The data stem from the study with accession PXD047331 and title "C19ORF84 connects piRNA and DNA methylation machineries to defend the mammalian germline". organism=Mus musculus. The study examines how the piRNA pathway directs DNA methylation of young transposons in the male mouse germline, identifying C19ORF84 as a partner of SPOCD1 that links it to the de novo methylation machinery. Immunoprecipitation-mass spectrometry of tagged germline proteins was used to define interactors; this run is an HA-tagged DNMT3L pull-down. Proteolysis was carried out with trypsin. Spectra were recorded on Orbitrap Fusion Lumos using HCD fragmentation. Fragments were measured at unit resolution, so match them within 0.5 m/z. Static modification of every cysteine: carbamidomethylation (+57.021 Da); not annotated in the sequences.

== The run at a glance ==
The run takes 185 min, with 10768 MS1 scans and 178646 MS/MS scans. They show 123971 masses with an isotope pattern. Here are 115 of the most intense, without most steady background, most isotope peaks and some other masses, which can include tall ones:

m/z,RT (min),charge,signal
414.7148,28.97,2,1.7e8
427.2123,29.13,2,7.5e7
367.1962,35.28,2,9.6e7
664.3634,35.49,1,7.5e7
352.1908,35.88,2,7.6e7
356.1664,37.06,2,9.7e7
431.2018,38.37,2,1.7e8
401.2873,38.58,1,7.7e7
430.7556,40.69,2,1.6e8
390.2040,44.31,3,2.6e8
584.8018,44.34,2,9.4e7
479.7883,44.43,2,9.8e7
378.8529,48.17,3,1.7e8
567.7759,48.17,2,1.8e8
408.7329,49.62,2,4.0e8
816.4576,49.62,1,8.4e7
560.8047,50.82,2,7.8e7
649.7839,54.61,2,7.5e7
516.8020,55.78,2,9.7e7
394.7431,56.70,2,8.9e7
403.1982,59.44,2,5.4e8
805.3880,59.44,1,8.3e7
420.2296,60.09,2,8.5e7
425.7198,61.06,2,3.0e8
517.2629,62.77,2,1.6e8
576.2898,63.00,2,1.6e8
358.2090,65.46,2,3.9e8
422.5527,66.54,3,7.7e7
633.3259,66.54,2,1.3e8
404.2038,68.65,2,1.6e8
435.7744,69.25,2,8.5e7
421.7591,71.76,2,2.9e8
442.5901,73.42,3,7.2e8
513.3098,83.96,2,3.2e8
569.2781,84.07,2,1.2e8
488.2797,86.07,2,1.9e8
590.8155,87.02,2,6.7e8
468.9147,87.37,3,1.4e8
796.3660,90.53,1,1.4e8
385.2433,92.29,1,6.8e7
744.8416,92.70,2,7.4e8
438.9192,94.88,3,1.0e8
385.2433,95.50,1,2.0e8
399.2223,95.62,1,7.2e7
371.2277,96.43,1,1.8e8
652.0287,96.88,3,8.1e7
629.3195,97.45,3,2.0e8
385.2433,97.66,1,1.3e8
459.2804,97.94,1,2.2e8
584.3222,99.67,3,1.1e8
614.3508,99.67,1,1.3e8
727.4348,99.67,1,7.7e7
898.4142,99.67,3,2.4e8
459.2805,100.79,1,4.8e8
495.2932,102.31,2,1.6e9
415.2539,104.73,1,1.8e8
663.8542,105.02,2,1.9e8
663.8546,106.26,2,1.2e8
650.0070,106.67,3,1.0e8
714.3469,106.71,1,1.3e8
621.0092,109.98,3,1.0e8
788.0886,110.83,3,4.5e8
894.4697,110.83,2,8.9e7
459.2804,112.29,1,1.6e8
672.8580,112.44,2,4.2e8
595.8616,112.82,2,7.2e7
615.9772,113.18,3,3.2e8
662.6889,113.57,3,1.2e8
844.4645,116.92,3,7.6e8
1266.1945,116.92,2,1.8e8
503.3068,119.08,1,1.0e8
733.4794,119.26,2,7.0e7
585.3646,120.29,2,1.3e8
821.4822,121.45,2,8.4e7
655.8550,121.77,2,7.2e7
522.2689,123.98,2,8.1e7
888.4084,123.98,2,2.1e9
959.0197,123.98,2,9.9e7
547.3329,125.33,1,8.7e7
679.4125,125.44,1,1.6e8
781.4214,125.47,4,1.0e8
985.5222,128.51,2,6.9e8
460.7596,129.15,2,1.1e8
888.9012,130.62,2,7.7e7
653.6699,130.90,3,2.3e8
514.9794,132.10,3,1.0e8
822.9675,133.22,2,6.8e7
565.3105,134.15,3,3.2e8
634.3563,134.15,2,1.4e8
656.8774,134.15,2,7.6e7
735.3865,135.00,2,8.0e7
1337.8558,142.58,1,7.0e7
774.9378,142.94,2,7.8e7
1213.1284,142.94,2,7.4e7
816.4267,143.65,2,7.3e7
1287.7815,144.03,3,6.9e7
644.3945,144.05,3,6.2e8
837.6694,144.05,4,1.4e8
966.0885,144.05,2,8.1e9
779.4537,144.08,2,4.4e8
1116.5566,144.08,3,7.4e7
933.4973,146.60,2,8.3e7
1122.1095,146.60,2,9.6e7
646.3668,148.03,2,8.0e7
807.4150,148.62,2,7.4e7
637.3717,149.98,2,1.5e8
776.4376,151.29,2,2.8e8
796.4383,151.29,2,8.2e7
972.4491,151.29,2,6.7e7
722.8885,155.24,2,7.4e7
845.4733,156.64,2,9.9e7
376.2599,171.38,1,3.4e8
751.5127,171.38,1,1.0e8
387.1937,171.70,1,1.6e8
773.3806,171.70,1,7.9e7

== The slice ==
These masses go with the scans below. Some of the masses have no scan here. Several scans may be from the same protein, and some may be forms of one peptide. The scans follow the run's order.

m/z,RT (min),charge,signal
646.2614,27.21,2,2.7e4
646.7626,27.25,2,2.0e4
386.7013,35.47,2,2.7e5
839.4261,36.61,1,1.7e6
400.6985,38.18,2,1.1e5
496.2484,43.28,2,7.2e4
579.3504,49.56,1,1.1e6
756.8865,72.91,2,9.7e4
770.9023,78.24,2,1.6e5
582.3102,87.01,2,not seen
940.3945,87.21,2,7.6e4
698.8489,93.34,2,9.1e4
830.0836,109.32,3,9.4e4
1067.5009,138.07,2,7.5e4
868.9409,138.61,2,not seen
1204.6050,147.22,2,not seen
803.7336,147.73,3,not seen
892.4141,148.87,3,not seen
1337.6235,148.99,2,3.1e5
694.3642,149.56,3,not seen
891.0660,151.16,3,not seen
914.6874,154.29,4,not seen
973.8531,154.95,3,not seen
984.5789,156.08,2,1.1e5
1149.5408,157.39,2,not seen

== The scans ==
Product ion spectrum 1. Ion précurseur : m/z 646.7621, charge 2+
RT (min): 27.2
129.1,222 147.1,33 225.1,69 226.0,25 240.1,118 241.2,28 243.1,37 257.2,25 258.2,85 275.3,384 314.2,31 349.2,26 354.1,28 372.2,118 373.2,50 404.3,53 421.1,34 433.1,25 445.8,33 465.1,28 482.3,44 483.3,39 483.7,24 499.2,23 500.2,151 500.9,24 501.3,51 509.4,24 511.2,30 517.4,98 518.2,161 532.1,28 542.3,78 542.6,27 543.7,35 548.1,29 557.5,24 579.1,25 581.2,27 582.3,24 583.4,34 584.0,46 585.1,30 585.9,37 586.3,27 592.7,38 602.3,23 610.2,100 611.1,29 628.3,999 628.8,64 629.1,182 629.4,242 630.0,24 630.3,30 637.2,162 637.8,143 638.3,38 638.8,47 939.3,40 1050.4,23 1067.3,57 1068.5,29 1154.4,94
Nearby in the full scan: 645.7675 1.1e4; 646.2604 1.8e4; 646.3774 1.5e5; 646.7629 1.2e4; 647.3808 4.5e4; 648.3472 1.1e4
Best match: HSQASSDDDSSR selected as M+1
P(correct): 0.65
Source protein: Coiled-coil domain-containing protein 8 homolog (Ccdc8, D3YZV8), if the peptide is right
Assigned peaks: 349.2 -> y3 +SSR | 579.1 -> y5 +DD | 939.3 -> y9 | 1067.3 -> y10 +Q | 1154.4 -> y11 +S | 225.1 -> b2 +HS | 511.2 -> b5 +QAS | 1050.4 -> y10-NH3 | 581.2 -> b6-NH3 | 637.2 -> p-H2O++ | 1068.5 -> y10 iso1

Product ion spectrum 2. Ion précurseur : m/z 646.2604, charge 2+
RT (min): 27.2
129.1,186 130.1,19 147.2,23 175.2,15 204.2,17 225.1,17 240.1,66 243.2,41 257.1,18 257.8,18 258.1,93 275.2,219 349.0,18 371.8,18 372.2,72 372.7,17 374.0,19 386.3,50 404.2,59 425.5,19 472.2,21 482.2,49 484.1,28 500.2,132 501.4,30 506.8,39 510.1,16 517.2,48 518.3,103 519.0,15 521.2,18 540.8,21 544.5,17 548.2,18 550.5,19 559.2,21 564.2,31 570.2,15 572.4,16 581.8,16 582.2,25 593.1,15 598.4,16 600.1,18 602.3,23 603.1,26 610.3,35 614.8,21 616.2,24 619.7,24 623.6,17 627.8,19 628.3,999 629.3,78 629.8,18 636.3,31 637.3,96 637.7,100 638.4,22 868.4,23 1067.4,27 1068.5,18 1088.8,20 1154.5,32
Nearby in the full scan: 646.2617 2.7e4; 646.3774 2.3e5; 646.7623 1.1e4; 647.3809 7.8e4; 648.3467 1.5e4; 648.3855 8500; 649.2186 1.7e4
Best match: HSQASSDDDSSR
P(correct): 0.90
Source protein: Coiled-coil domain-containing protein 8 homolog (Ccdc8, D3YZV8)
Assigned peaks: 868.4 -> y8 | 1067.4 -> y10 +QA | 1154.5 -> y11 +S | 637.3 -> p-H2O++ | 1068.5 -> y10 iso1

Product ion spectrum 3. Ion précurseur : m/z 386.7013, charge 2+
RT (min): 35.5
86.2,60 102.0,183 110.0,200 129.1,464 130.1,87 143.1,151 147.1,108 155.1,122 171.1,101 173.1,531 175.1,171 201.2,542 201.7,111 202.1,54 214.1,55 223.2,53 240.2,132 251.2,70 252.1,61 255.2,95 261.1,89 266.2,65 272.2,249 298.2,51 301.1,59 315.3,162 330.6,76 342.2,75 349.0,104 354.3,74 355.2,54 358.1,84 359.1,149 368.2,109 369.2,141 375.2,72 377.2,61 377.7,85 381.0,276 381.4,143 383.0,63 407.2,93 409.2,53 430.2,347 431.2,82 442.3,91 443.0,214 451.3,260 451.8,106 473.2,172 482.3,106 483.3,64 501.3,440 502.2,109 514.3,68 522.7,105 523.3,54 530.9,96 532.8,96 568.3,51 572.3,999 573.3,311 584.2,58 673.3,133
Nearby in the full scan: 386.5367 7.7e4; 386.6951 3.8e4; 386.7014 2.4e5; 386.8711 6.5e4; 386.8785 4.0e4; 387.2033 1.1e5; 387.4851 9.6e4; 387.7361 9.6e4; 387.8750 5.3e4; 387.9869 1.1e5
Best match: AEAAASPR
P(correct): 0.99
Source protein: Coiled-coil domain-containing protein 8 homolog (Ccdc8, D3YZV8)
Assigned peaks: 175.1 -> y1 +R | 359.1 -> y3 +SP | 430.2 -> y4 +A | 501.3 -> y5 +A | 572.3 -> y6 +A | 201.2 -> b2 +AE | 173.1 -> a2 | 255.2 -> y2-NH3 or b3-NH3 | 272.2 -> y2 or b3 | 377.7 -> p-H2O++ | 431.2 -> y4 iso1 | 502.2 -> y5 iso1 | 573.3 -> y6 iso1

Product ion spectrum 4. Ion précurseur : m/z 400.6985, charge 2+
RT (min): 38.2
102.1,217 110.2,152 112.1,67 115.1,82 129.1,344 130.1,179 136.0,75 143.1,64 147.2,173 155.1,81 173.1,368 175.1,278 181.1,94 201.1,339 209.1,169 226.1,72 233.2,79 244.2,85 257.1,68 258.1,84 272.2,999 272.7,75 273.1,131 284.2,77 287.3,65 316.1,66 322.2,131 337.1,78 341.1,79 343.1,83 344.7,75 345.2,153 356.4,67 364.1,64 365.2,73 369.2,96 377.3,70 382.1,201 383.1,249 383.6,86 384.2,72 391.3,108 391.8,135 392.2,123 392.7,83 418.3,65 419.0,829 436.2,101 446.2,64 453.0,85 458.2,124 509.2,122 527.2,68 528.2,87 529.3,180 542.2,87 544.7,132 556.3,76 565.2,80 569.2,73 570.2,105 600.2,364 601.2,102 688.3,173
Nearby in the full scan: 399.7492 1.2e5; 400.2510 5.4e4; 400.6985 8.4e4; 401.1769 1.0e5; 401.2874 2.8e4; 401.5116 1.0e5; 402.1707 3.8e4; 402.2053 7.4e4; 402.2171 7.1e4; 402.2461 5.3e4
Best match: AEAAADPR
P(correct): 0.80
Source protein: Coiled-coil domain-containing protein 8 homolog (Ccdc8, D3YZV8), if the peptide is right
Assigned peaks: 175.1 -> y1 +R | 458.2 -> y4 +ADP | 600.2 -> y6 +AA | 365.2 -> y7++ +E | 201.1 -> b2 +AE | 343.1 -> b4 +AA | 369.2 -> y3-H2O | 173.1 -> a2 | 244.2 -> a3 | 272.2 -> y2 or b3 | 529.3 -> y5 or b6 | 391.8 -> p-H2O++ | 601.2 -> y6 iso1

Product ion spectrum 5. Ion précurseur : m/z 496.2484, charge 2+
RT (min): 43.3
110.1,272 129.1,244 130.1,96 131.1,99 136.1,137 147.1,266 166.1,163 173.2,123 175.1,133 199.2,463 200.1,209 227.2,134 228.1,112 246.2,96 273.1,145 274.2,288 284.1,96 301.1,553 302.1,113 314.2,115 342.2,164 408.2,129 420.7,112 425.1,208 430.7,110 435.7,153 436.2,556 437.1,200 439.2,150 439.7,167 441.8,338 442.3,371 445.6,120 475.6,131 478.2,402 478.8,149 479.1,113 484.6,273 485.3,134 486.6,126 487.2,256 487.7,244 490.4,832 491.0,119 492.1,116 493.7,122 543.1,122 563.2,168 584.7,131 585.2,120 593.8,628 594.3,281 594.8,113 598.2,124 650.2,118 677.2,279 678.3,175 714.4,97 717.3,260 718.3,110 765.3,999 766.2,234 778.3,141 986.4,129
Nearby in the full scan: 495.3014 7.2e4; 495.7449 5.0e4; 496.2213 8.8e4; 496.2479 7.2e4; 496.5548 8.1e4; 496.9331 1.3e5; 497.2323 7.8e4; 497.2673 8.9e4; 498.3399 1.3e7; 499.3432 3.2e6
Best match: LISNCEQK
P(correct): 0.95
Source protein: tRNA (guanine(10)-N(2))-methyltransferase TRMT11 (Trmt11, Q9CWH5)
Assigned peaks: 147.1 -> y1 +K | 765.3 -> y6 | 439.7 -> y7++ +I | 227.2 -> b2 +LI | 314.2 -> b3 +S | 717.3 -> b6 +NCE | 129.1 -> y1-H2O | 199.2 -> a2 | 487.2 -> p-H2O++ | 718.3 -> b6 iso1 | 766.2 -> y6 iso1

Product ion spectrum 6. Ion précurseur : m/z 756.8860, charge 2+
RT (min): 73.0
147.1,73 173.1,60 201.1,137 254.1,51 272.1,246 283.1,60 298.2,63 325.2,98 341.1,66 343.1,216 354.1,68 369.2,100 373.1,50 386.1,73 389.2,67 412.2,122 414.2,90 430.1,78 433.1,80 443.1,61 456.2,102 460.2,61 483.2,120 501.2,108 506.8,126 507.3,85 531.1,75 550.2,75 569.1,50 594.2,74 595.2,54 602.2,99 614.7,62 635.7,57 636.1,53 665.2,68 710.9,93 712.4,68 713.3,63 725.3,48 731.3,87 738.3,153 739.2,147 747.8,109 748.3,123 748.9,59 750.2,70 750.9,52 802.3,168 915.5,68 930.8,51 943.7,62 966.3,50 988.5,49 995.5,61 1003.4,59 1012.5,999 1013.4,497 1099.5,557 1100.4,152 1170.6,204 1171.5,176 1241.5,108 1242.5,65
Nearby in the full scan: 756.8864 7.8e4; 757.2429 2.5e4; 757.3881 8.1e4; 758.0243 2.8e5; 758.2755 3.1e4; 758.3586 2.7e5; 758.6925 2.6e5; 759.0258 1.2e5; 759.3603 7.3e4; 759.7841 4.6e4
Best match: AEAAASPIAEAAANQK
P(correct): 0.99
Source protein: Coiled-coil domain-containing protein 8 homolog (Ccdc8, D3YZV8)
Assigned peaks: 147.1 -> y1 +K | 389.2 -> y3 +NQ | 460.2 -> y4 +A | 531.1 -> y5 +A | 602.2 -> y6 +A | 731.3 -> y7 +E | 802.3 -> y8 +A | 915.5 -> y9 +I | 1012.5 -> y10 +P | 506.8 -> y10++ | 1099.5 -> y11 +S | 550.2 -> y11++ | 1170.6 -> y12 +A | 1241.5 -> y13 +A | 201.1 -> b2 +AE | 272.1 -> b3 +A | 343.1 -> b4 +A | 414.2 -> b5 +A | 501.2 -> b6 +S | 443.1 -> y4-NH3 | 995.5 -> y10-NH3 | 254.1 -> b3-H2O | 325.2 -> b4-H2O | 483.2 -> b6-H2O | 173.1 -> a2 | 386.1 -> a5 | 747.8 -> p-H2O++ | 1013.4 -> y10 iso1 | 1100.4 -> y11 iso1 | 1171.5 -> y12 iso1 | 1242.5 -> y13 iso1

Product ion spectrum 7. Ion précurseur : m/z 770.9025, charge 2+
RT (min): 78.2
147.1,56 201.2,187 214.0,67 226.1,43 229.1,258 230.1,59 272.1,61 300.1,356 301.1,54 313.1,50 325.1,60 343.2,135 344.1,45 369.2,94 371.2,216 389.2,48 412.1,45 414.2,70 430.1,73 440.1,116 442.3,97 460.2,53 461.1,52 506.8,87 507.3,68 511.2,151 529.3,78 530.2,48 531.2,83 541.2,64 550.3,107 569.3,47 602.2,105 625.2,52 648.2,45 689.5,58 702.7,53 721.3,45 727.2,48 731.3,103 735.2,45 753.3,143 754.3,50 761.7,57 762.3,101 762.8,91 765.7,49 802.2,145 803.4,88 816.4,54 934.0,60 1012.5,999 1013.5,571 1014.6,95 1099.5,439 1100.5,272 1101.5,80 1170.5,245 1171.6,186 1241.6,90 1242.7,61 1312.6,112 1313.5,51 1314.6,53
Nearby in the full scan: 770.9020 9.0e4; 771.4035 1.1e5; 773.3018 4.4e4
Best match: VEAAASPIAEAAANQK
P(correct): 0.99
Source protein: Coiled-coil domain-containing protein 8 homolog (Ccdc8, D3YZV8)
Assigned peaks: 147.1 -> y1 +K | 389.2 -> y3 +NQ | 460.2 -> y4 +A | 531.2 -> y5 +A | 602.2 -> y6 +A | 731.3 -> y7 +E | 802.2 -> y8 +A | 1012.5 -> y10 +PI | 506.8 -> y10++ | 1099.5 -> y11 +S | 550.3 -> y11++ | 1170.5 -> y12 +A | 1241.6 -> y13 +A | 1312.6 -> y14 +A | 229.1 -> b2 +VE | 300.1 -> b3 +A | 371.2 -> b4 +A | 442.3 -> b5 +A | 529.3 -> b6 +S | 511.2 -> b6-H2O | 201.2 -> a2 | 272.1 -> a3 | 343.2 -> a4 | 414.2 -> a5 | 803.4 -> y8 iso1 | 1013.5 -> y10 iso1 | 1100.5 -> y11 iso1 | 1171.6 -> y12 iso1 | 1242.7 -> y13 iso1 | 1313.5 -> y14 iso1

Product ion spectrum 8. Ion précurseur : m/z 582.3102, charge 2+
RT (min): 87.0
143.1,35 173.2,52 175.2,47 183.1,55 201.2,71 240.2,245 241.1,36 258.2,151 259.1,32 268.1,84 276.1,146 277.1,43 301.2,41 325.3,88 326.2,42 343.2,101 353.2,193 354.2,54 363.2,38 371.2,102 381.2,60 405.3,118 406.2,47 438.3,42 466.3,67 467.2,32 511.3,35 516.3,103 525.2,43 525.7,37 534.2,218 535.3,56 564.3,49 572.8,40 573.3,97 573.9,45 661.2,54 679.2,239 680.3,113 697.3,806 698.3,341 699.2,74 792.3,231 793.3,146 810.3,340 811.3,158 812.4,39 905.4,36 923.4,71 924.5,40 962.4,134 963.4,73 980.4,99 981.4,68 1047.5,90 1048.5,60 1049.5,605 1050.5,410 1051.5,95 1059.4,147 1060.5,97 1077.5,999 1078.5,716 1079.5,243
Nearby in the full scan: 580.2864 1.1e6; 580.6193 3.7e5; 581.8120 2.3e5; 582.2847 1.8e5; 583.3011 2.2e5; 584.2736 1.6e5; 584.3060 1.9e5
Best match: TVWELEKMK
P(correct): 0.50
Source protein: Nuclear RNA export factor 7 (Nxf7, Q80SZ6), if the peptide is right
Assigned peaks: 268.1 -> y4++ | 201.2 -> b2 +TV | 516.3 -> b4 +WE | 183.1 -> b2-H2O | 173.2 -> a2 | 573.3 -> p-H2O++

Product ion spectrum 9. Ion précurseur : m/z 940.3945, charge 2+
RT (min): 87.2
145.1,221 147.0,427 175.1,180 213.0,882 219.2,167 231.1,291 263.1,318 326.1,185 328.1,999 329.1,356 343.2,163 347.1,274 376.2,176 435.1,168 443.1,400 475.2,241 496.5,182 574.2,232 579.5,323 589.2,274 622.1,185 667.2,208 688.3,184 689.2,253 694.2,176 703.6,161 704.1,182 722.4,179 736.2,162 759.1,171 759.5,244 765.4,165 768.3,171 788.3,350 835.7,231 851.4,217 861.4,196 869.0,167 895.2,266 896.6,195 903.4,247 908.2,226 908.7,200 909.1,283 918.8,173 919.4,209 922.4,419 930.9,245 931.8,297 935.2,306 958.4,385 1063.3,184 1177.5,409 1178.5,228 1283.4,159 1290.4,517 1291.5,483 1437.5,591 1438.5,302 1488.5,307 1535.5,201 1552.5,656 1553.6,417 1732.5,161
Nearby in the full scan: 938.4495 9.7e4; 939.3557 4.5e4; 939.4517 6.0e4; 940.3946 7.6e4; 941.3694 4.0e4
Best match: SYSHVDVM[+15.9949]QNIM[+15.9949]DPDP
P(correct): 0.99
Source protein: Malonyl-CoA-acyl carrier protein transacylase, mitochondrial (Mcat, Q8R3F5)
Assigned peaks: 231.1 -> y2 +DP | 328.1 -> y3 +P | 443.1 -> y4 +D | 475.2 -> b4 | 574.2 -> b5 +V | 689.2 -> b6 +D | 788.3 -> b7 +V | 935.2 -> b8 +M[+15.9949] | 1063.3 -> b9 +Q | 1177.5 -> b10 +N | 589.2 -> b10++ | 1290.4 -> b11 +I | 1437.5 -> b12 +M[+15.9949] | 1552.5 -> b13 +D | 1535.5 -> b13-NH3 | 1178.5 -> b10 iso1 | 1291.5 -> b11 iso1 | 1438.5 -> b12 iso1 | 1553.6 -> b13 iso1

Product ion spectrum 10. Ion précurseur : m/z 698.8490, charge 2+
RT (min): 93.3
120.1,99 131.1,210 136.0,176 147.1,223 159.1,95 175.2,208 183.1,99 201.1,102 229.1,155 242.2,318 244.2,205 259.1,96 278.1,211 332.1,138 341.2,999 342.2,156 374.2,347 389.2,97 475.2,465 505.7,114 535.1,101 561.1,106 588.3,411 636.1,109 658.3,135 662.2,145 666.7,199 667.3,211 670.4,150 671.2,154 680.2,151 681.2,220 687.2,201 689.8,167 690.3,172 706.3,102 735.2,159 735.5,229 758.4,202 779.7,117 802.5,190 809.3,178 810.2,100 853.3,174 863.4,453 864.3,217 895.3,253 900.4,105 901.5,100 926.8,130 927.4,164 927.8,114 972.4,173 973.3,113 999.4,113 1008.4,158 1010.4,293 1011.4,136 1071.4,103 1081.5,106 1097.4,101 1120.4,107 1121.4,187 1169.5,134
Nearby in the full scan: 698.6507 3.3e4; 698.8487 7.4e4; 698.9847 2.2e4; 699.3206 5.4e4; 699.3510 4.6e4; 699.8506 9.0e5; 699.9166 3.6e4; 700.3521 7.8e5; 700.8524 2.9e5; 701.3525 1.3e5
Best match: LDSAM[+15.9949]QFLTAQR
P(correct): 0.99
Source protein: Protoporphyrinogen oxidase (Ppox, P51175)
Assigned peaks: 374.2 -> y3 +AQR | 475.2 -> y4 +T | 588.3 -> y5 +L | 735.5 -> y6 +F | 863.4 -> y7 +Q | 1010.4 -> y8 +M[+15.9949] | 505.7 -> y8++ | 1081.5 -> y9 +A | 229.1 -> b2 +LD | 662.2 -> b6 | 809.3 -> b7 +F | 201.1 -> a2 | 689.8 -> p-H2O++ | 120.1 -> imm F | 810.2 -> b7 iso1 | 864.3 -> y7 iso1 | 1011.4 -> y8 iso1

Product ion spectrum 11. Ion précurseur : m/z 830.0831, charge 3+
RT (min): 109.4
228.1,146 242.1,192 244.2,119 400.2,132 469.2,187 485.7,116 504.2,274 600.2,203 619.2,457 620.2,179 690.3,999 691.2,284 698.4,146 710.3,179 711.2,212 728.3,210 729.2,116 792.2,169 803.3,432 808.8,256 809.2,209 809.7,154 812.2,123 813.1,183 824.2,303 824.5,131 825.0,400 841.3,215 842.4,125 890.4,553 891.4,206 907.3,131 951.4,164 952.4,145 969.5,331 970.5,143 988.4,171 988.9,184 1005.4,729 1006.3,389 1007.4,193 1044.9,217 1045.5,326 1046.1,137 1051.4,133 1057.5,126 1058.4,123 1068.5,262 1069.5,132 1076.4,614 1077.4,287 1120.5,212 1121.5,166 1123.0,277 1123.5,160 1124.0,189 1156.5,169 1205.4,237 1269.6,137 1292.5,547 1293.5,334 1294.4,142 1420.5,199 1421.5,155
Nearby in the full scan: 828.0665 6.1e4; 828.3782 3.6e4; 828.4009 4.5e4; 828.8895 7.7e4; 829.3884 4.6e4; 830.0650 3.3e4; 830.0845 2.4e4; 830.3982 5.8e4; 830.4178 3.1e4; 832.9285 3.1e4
Best match: DKGVLQDGEDVLVNVNM[+15.9949]VDKER
P(correct): 0.90
Source protein: U4/U6.U5 tri-snRNP-associated protein 1 (Sart1, Q9Z315)
Assigned peaks: 907.3 -> y7 | 1120.5 -> y9 +NV | 988.9 -> y17++ | 1045.5 -> y18++ +L | 1123.0 -> y20++ +GV | 244.2 -> b2 +DK | 400.2 -> b4 +GV | 1057.5 -> b10 | 1156.5 -> b11 +V | 1269.6 -> b12 +L | 890.4 -> y7-NH3 | 824.2 -> p-H2O+++ | 891.4 -> y7-NH3 iso1 | 1121.5 -> y9 iso1

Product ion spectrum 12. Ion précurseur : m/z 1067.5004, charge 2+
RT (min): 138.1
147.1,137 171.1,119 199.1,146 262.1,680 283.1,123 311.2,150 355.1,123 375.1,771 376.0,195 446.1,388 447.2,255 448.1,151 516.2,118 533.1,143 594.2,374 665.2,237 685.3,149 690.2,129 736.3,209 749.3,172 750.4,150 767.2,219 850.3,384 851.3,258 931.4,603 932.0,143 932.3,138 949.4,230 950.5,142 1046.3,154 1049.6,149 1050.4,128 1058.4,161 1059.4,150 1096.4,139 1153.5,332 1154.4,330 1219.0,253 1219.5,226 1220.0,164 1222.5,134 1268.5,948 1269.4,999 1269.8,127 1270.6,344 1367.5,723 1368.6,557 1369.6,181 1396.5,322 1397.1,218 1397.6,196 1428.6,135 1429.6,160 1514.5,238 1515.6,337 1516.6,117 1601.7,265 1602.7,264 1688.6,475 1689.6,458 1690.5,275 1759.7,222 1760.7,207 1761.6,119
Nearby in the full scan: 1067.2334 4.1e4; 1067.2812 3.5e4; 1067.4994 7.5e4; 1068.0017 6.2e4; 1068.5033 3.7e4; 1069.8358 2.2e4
Best match: M[+15.9949]NLASSFVN[+0.9840]GFVNAAFGQDK
P(correct): 0.98
Source protein: 26S proteasome non-ATPase regulatory subunit 2 (Psmd2, Q8VDM4)
Assigned peaks: 147.1 -> y1 +K | 262.1 -> y2 +D | 447.2 -> y4 +GQ | 594.2 -> y5 +F | 665.2 -> y6 +A | 736.3 -> y7 +A | 850.3 -> y8 +N | 949.4 -> y9 +V | 1096.4 -> y10 +F | 1153.5 -> y11 +G | 1268.5 -> y12 +N[+0.9840] | 1367.5 -> y13 +V | 1514.5 -> y14 +F | 1601.7 -> y15 +S | 1688.6 -> y16 +S | 1759.7 -> y17 +A | 375.1 -> b3 +M[+15.9949]NL | 446.1 -> b4 +A | 533.1 -> b5 +S | 767.2 -> b7 +SF | 931.4 -> y9-H2O | 516.2 -> b5-NH3 | 749.3 -> b7-H2O | 1058.4 -> p-H2O++ | 376.0 -> b3 iso1 | 851.3 -> y8 iso1 | 950.5 -> y9 iso1 | 1368.6 -> y13 iso1 | 1602.7 -> y15 iso1 | 1689.6 -> y16 iso1 | 1760.7 -> y17 iso1

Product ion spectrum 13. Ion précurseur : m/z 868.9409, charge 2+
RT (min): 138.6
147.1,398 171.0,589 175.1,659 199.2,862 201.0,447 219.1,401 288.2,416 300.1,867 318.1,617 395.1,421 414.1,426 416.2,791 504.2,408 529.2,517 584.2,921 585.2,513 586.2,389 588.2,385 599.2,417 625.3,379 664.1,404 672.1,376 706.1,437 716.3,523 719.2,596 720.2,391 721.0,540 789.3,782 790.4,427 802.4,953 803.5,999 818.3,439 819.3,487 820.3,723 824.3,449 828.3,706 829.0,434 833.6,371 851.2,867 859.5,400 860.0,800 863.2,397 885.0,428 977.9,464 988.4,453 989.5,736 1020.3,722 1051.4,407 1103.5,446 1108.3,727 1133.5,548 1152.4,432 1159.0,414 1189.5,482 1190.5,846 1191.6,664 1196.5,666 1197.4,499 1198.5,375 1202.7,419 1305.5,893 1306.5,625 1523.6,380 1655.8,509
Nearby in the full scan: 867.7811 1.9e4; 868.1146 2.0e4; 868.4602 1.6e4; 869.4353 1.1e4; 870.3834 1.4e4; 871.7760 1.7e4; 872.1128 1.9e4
Best match: NVQDFLSLTGIESADK
P(correct): 0.90
Source protein: Transcription termination factor 1 (Ttf1, Q62187)
Assigned peaks: 147.1 -> y1 +K | 719.2 -> y7 | 820.3 -> y8 +T | 1020.3 -> y10 +SL | 1133.5 -> y11 +L | 1523.6 -> y14 +QDF | 860.0 -> p-H2O++

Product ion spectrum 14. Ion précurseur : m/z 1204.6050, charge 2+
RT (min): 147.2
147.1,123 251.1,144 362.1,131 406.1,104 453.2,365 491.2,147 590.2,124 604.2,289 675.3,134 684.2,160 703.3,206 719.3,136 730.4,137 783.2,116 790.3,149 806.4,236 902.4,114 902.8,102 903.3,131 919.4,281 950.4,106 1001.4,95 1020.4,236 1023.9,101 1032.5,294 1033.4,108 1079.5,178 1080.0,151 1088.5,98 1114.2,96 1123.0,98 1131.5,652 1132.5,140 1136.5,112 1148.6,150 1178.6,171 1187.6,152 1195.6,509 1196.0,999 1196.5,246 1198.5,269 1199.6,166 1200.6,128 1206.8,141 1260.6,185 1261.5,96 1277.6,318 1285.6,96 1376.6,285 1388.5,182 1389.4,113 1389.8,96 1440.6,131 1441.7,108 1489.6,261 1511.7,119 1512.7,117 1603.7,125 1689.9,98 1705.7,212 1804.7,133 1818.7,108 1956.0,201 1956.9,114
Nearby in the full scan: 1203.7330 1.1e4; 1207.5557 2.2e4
Best match: HLSDHLSELVEQTLSDLEQSK
P(correct): 0.99
Source protein: U5 small nuclear ribonucleoprotein 200 kDa helicase (Snrnp200, Q6P4T2)
Assigned peaks: 147.1 -> y1 +K | 362.1 -> y3 +QS | 491.2 -> y4 +E | 604.2 -> y5 +L | 719.3 -> y6 +D | 806.4 -> y7 +S | 1020.4 -> y9 +TL | 1148.6 -> y10 +Q | 1277.6 -> y11 +E | 1376.6 -> y12 +V | 1705.7 -> y15 +SEL | 1818.7 -> y16 +L | 1956.0 -> y17 +H | 1136.5 -> y20++ +LSD | 251.1 -> b2 +HL | 453.2 -> b4 +SD | 590.2 -> b5 +H | 703.3 -> b6 +L | 790.3 -> b7 +S | 1032.5 -> b9 +EL | 1131.5 -> b10 +V | 1260.6 -> b11 +E | 1388.5 -> b12 +Q | 1689.9 -> b15 +TLS | 1804.7 -> b16 +D | 902.8 -> b16++ | 675.3 -> a6 | 902.4 -> y8-NH3 or b8-NH3 | 919.4 -> b8 or y8 | 1489.6 -> b13 or y13 | 1195.6 -> p-H2O++ | 1033.4 -> b9 iso1 | 1132.5 -> b10 iso1 | 1261.5 -> b11 iso1 | 1389.4 -> b12 iso1 | 1956.9 -> y17 iso1

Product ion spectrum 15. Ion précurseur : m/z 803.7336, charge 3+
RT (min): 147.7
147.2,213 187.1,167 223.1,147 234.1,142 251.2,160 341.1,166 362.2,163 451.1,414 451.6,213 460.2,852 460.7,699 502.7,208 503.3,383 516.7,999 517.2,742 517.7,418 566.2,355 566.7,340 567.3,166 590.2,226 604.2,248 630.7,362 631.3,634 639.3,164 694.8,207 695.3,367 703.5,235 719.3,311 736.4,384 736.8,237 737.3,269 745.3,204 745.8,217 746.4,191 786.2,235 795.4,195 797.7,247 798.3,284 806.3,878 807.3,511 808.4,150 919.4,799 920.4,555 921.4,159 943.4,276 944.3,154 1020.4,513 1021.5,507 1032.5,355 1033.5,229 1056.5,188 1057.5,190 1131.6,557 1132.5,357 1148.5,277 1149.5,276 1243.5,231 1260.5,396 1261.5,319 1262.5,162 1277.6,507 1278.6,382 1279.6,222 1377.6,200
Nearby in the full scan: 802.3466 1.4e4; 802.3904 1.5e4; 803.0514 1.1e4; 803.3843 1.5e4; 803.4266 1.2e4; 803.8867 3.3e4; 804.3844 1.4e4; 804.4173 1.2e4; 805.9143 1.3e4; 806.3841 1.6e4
Best match: unknown

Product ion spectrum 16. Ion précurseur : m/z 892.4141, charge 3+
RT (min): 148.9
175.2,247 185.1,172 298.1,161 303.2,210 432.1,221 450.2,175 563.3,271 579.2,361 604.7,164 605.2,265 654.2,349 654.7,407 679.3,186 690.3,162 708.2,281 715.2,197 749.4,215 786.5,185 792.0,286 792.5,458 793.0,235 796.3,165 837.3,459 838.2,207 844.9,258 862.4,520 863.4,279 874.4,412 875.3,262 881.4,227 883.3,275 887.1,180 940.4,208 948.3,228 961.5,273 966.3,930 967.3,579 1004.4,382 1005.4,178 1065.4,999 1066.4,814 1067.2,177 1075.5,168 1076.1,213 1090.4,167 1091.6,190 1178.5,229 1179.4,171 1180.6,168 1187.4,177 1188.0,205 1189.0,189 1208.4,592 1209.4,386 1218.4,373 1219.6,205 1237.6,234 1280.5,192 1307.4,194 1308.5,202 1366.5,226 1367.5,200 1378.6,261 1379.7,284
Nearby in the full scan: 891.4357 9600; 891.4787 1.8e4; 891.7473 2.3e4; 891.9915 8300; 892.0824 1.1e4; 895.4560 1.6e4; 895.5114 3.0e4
Best match: LLEEM[+15.9949]DQEFGVSTLVEEEFEQR selected as M+2
P(correct): 0.99
Source protein: U4/U6.U5 tri-snRNP-associated protein 1 (Sart1, Q9Z315)
Assigned peaks: 175.2 -> y1 +R | 303.2 -> y2 +Q | 432.1 -> y3 +E | 579.2 -> y4 +F | 708.2 -> y5 +E | 837.3 -> y6 +E | 966.3 -> y7 +E | 1065.4 -> y8 +V | 1178.5 -> y9 +L | 1366.5 -> y11 +ST | 1280.5 -> y21++ | 1004.4 -> b8 | 1208.4 -> b10 +FG | 1307.4 -> b11 +V | 654.7 -> b11++ | 690.3 -> y5-H2O | 948.3 -> y7-H2O | 838.2 -> y6 iso1 | 967.3 -> y7 iso1 | 1005.4 -> b8 iso1 | 1066.4 -> y8 iso1 | 1179.4 -> y9 iso1 | 1209.4 -> b10 iso1 | 1367.5 -> y11 iso1

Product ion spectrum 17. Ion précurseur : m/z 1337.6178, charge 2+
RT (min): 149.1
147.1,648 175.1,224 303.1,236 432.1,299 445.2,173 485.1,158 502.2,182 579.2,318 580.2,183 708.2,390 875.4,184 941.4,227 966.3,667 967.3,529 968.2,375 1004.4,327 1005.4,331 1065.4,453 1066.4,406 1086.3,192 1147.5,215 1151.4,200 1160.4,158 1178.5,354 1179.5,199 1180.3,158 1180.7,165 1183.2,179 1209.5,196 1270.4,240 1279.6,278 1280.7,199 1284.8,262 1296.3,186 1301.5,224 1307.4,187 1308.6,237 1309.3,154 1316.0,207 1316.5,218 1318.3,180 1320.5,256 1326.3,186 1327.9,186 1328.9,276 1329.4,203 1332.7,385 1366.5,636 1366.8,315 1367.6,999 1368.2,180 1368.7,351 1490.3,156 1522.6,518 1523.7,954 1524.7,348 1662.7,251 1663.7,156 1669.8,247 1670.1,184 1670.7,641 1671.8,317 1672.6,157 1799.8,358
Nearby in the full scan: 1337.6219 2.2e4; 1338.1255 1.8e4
Best match: LLEEM[+15.9949]DQEFGVSTLVEEEFEQR selected as M+1
P(correct): 0.99
Source protein: U4/U6.U5 tri-snRNP-associated protein 1 (Sart1, Q9Z315)
Assigned peaks: 175.1 -> y1 +R | 303.1 -> y2 +Q | 432.1 -> y3 +E | 579.2 -> y4 +F | 708.2 -> y5 +E | 966.3 -> y7 +EE | 1065.4 -> y8 +V | 1178.5 -> y9 +L | 1279.6 -> y10 +T | 1366.5 -> y11 +S | 1522.6 -> y13 +GV | 1669.8 -> y14 +F | 485.1 -> b4 | 875.4 -> b7 +M[+15.9949]DQ | 1004.4 -> b8 +E | 1151.4 -> b9 +F | 1307.4 -> b11 +GV | 1160.4 -> y9-H2O | 1327.9 -> p-H2O++ | 1179.5 -> y9 iso1 | 1280.7 -> y10 iso1

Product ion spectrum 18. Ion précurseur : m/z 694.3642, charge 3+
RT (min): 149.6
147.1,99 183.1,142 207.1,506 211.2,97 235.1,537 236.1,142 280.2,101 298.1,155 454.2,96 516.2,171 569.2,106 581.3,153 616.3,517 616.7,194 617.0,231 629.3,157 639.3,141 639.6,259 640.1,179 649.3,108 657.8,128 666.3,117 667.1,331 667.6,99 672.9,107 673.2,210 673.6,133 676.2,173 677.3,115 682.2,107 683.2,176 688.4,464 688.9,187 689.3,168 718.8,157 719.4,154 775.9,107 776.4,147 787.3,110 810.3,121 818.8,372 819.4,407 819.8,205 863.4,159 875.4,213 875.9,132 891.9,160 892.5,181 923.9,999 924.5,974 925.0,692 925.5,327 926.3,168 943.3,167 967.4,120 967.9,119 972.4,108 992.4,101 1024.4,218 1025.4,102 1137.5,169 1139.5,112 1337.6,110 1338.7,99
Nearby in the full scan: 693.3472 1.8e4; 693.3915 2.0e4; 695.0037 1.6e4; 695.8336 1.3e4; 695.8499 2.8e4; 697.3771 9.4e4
Best match: M[+15.9949]SPLSIVTVLVDKIDM[+15.9949]CK
P(correct): 0.99
Source protein: Acyl-coenzyme A thioesterase 9, mitochondrial (Acot9, Q9R0X4)
Assigned peaks: 147.1 -> y1 +K | 454.2 -> y3 +M[+15.9949]C | 569.2 -> y4 +D | 682.2 -> y5 +I | 810.3 -> y6 +K | 1024.4 -> y8 +VD | 1137.5 -> y9 +L | 1337.6 -> y11 +TV | 718.8 -> y12++ +V | 775.9 -> y13++ +I | 819.4 -> y14++ +S | 875.4 -> y15++ +L | 923.9 -> y16++ +P | 616.3 -> y16+++ | 967.4 -> y17++ +S | 235.1 -> b2 +M[+15.9949]S | 207.1 -> a2 | 688.4 -> p-H2O+++ | 1025.4 -> y8 iso1 | 1338.7 -> y11 iso1

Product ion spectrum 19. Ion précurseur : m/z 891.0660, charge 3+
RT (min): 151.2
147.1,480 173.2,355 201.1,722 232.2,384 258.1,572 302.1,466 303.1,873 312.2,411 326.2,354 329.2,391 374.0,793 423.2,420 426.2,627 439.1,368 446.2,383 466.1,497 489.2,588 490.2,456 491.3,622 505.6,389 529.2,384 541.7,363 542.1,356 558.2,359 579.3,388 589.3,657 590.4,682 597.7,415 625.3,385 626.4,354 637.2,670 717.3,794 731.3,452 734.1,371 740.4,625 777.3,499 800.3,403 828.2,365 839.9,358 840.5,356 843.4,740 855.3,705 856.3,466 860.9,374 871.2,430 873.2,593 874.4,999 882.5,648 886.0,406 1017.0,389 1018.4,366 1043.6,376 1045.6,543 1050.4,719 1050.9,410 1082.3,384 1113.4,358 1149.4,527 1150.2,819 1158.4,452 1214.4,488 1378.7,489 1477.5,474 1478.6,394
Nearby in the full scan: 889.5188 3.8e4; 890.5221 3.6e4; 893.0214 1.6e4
Best match: CVYITPM[+15.9949]EALAEQVYM[+15.9949]DWYEK
P(correct): 0.90
Source protein: U5 small nuclear ribonucleoprotein 200 kDa helicase (Snrnp200, Q6P4T2)
Assigned peaks: 147.1 -> y1 +K | 439.1 -> y3 +YE | 625.3 -> y4 +W | 740.4 -> y5 +D | 1050.4 -> y7 +YM[+15.9949] | 1149.4 -> y8 +V | 1477.5 -> y11 +AEQ | 1018.4 -> y16++ | 423.2 -> b3 +CVY | 637.2 -> b5 +IT | 597.7 -> b10++ | 232.2 -> a2 | 1478.6 -> y11 iso1

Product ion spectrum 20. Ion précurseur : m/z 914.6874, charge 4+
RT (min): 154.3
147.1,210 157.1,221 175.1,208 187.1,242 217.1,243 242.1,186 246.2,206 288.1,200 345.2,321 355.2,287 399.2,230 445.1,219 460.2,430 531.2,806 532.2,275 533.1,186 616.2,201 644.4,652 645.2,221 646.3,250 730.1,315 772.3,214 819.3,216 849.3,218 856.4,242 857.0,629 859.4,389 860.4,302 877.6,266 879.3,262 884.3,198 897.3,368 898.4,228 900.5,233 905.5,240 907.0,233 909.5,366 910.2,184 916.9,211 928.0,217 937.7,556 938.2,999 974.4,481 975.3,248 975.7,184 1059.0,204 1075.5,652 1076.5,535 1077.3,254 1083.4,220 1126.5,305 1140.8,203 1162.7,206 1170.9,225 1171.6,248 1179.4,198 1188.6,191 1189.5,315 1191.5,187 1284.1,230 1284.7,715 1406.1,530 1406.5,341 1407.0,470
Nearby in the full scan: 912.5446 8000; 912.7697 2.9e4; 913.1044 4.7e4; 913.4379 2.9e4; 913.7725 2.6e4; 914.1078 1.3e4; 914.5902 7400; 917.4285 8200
Best match: GVESVFDIM[+15.9949]EM[+15.9949]EDEERNALLQLTDSQIADVAR
P(correct): 0.90
Source protein: U5 small nuclear ribonucleoprotein 200 kDa helicase (Snrnp200, Q6P4T2)
Assigned peaks: 175.1 -> y1 +R | 246.2 -> y2 +A | 345.2 -> y3 +V | 460.2 -> y4 +D | 531.2 -> y5 +A | 644.4 -> y6 +I | 772.3 -> y7 +Q | 859.4 -> y8 +S | 974.4 -> y9 +D | 1075.5 -> y10 +T | 1188.6 -> y11 +L | 157.1 -> b2 +GV | 187.1 -> b4++ +ES | 1170.9 -> b20++ | 1171.6 -> y11-NH3 | 355.2 -> b4-H2O | 819.3 -> a8 | 910.2 -> p-H2O++++ | 532.2 -> y5 iso1 | 645.2 -> y6 iso1 | 975.3 -> y9 iso1 | 1076.5 -> y10 iso1

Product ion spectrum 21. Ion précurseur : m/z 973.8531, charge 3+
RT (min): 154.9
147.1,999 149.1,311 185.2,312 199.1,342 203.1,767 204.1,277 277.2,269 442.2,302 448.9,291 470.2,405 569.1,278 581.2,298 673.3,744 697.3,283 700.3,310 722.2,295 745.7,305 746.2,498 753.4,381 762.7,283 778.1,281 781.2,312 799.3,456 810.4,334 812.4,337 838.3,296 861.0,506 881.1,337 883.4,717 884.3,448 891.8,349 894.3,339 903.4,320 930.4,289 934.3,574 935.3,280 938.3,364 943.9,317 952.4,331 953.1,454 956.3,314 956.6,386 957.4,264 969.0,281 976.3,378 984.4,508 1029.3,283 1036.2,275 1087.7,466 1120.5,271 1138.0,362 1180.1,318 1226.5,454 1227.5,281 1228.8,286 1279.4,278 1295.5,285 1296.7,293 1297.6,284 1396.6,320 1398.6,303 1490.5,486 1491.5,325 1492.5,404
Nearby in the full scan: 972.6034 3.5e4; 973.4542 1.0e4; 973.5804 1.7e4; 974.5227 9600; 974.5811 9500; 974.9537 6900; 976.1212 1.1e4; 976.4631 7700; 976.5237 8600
Best match: APEATVTLPLFVGNIAVNQTPLSPCPGR
P(correct): 0.90
Source protein: Arrestin domain-containing protein 1 (Arrdc1, Q99KN1)
Assigned peaks: 673.3 -> y6 | 883.4 -> y8 +PL | 984.4 -> y9 +T | 1226.5 -> y11 +NQ | 1396.6 -> y13 +AV | 812.4 -> y15++ +NI | 470.2 -> b5 | 1296.7 -> b13 | 762.7 -> b15++ +NI | 969.0 -> b19++ | 753.4 -> b15-H2O++ | 838.3 -> b17-H2O++ | 442.2 -> y8++ or a5 | 697.3 -> b14-H2O++ or b14-NH3++ | 884.3 -> y8 iso1 | 1227.5 -> y11 iso1 | 1297.6 -> b13 iso1

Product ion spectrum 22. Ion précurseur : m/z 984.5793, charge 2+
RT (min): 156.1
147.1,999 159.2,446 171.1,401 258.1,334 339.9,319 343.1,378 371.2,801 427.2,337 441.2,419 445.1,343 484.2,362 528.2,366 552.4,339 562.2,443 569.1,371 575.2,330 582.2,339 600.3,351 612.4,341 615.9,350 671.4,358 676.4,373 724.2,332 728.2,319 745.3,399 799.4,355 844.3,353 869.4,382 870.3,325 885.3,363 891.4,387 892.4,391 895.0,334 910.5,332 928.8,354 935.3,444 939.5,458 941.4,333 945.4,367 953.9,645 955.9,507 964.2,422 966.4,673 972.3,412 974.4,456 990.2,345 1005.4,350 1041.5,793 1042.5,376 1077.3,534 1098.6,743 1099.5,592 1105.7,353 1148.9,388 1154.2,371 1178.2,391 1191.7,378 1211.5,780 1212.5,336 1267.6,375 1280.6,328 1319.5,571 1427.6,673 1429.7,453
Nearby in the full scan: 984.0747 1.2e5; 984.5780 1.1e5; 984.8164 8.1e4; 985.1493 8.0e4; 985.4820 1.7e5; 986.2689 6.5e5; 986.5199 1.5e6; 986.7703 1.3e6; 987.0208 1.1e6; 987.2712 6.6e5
Best match: TLLLVSELGLESEVLPVR selected as M+1
P(correct): 0.99
Source protein: Protoporphyrinogen oxidase (Ppox, P51175)
Assigned peaks: 371.2 -> y3 +PVR | 484.2 -> y4 +L | 799.4 -> y7 +SEV | 1041.5 -> y9 +LE | 1098.6 -> y10 +G | 1211.5 -> y11 +L | 1427.6 -> y13 +SE | 441.2 -> b4 | 869.4 -> b8 | 1042.5 -> y9 iso1 | 1099.5 -> y10 iso1 | 1212.5 -> y11 iso1

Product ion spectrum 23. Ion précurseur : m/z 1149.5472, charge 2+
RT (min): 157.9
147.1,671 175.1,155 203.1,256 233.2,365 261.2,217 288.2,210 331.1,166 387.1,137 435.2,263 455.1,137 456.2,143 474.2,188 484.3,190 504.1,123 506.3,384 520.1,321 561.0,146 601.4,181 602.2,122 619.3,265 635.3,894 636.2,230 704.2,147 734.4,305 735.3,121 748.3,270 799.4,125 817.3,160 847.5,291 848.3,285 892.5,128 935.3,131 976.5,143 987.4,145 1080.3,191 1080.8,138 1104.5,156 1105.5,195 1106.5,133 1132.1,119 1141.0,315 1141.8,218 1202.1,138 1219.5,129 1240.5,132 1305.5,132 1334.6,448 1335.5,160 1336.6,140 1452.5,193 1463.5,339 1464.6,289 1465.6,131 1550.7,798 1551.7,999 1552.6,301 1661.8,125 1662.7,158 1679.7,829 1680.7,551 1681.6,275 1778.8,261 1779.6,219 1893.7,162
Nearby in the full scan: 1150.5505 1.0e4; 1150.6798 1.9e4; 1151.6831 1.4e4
Best match: FLGSDVESEDDQELVEAFLR
P(correct): 0.99
Source protein: Coiled-coil domain-containing protein 8 homolog (Ccdc8, D3YZV8)
Assigned peaks: 175.1 -> y1 +R | 288.2 -> y2 +L | 435.2 -> y3 +F | 506.3 -> y4 +A | 635.3 -> y5 +E | 734.4 -> y6 +V | 847.5 -> y7 +L | 976.5 -> y8 +E | 1104.5 -> y9 +Q | 1219.5 -> y10 +D | 1334.6 -> y11 +D | 1463.5 -> y12 +E | 1550.7 -> y13 +S | 1679.7 -> y14 +E | 1778.8 -> y15 +V | 1893.7 -> y16 +D | 261.2 -> b2 +FL | 520.1 -> b5 +GSD | 619.3 -> b6 +V | 748.3 -> b7 +E | 1661.8 -> y14-H2O | 1662.7 -> y14-NH3 | 387.1 -> b4-H2O | 817.3 -> b8-H2O | 1305.5 -> b12-NH3 | 233.2 -> a2 | 601.4 -> y10-H2O++ or b6-H2O | 636.2 -> y5 iso1 | 735.3 -> y6 iso1 | 1335.5 -> y11 iso1 | 1464.6 -> y12 iso1 | 1680.7 -> y14 iso1 | 1779.6 -> y15 iso1

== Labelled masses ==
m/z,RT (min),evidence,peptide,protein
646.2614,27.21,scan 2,HSQASSDDDSSR,Ccdc8
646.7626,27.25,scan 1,HSQASSDDDSSR selected as M+1 (uncertain),"Ccdc8, if the peptide is right"
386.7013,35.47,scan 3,AEAAASPR,Ccdc8
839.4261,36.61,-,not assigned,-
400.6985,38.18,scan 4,AEAAADPR (uncertain),"Ccdc8, if the peptide is right"
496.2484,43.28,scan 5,LISNCEQK,Trmt11
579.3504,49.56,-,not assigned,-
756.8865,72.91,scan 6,AEAAASPIAEAAANQK,Ccdc8
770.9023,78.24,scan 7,VEAAASPIAEAAANQK,Ccdc8
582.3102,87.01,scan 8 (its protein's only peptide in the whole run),TVWELEKMK (uncertain),"Nxf7, if the peptide is right (rests on one peptide)"
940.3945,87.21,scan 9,SYSHVDVM[+15.9949]QNIM[+15.9949]DPDP,Mcat
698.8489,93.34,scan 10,LDSAM[+15.9949]QFLTAQR,Ppox
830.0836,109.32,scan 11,DKGVLQDGEDVLVNVNM[+15.9949]VDKER,Sart1
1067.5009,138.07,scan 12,M[+15.9949]NLASSFVN[+0.9840]GFVNAAFGQDK,Psmd2
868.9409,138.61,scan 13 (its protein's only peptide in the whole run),NVQDFLSLTGIESADK,Ttf1 (rests on one peptide)
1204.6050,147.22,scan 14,HLSDHLSELVEQTLSDLEQSK,Snrnp200
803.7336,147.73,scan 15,not assigned,-
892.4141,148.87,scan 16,LLEEM[+15.9949]DQEFGVSTLVEEEFEQR selected as M+2,Sart1
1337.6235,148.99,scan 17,LLEEM[+15.9949]DQEFGVSTLVEEEFEQR selected as M+1,Sart1
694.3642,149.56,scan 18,M[+15.9949]SPLSIVTVLVDKIDM[+15.9949]CK,Acot9
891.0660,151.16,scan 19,CVYITPM[+15.9949]EALAEQVYM[+15.9949]DWYEK,Snrnp200
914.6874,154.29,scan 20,GVESVFDIM[+15.9949]EM[+15.9949]EDEERNALLQLTDSQIADVAR,Snrnp200
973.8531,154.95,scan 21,APEATVTLPLFVGNIAVNQTPLSPCPGR,Arrdc1
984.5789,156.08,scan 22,TLLLVSELGLESEVLPVR selected as M+1,Ppox
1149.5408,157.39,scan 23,FLGSDVESEDDQELVEAFLR,Ccdc8

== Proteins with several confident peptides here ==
- Scans 2, 3, 6, 7 and 23: 5 peptides of Coiled-coil domain-containing protein 8 homolog (Ccdc8, D3YZV8). These scans cover residues 139-158, 238-249, 320-327, 408-423 and 456-471 of its 685 residues. Scans 1 and 4 may belong here too.
- Scans 10 and 22: 2 peptides of Protoporphyrinogen oxidase (Ppox, P51175). These scans cover residues 71-88 and 430-441 of its 477 residues.
- Scans 11, 16 and 17: 2 peptides of U4/U6.U5 tri-snRNP-associated protein 1 (Sart1, Q9Z315). These scans cover residues 223-244 and 278-299 of its 806 residues.
- Scans 14, 19 and 20: 3 peptides of U5 small nuclear ribonucleoprotein 200 kDa helicase (Snrnp200, Q6P4T2). These scans cover residues 1376-1396, 1780-1800 and 1978-2009 of its 2136 residues.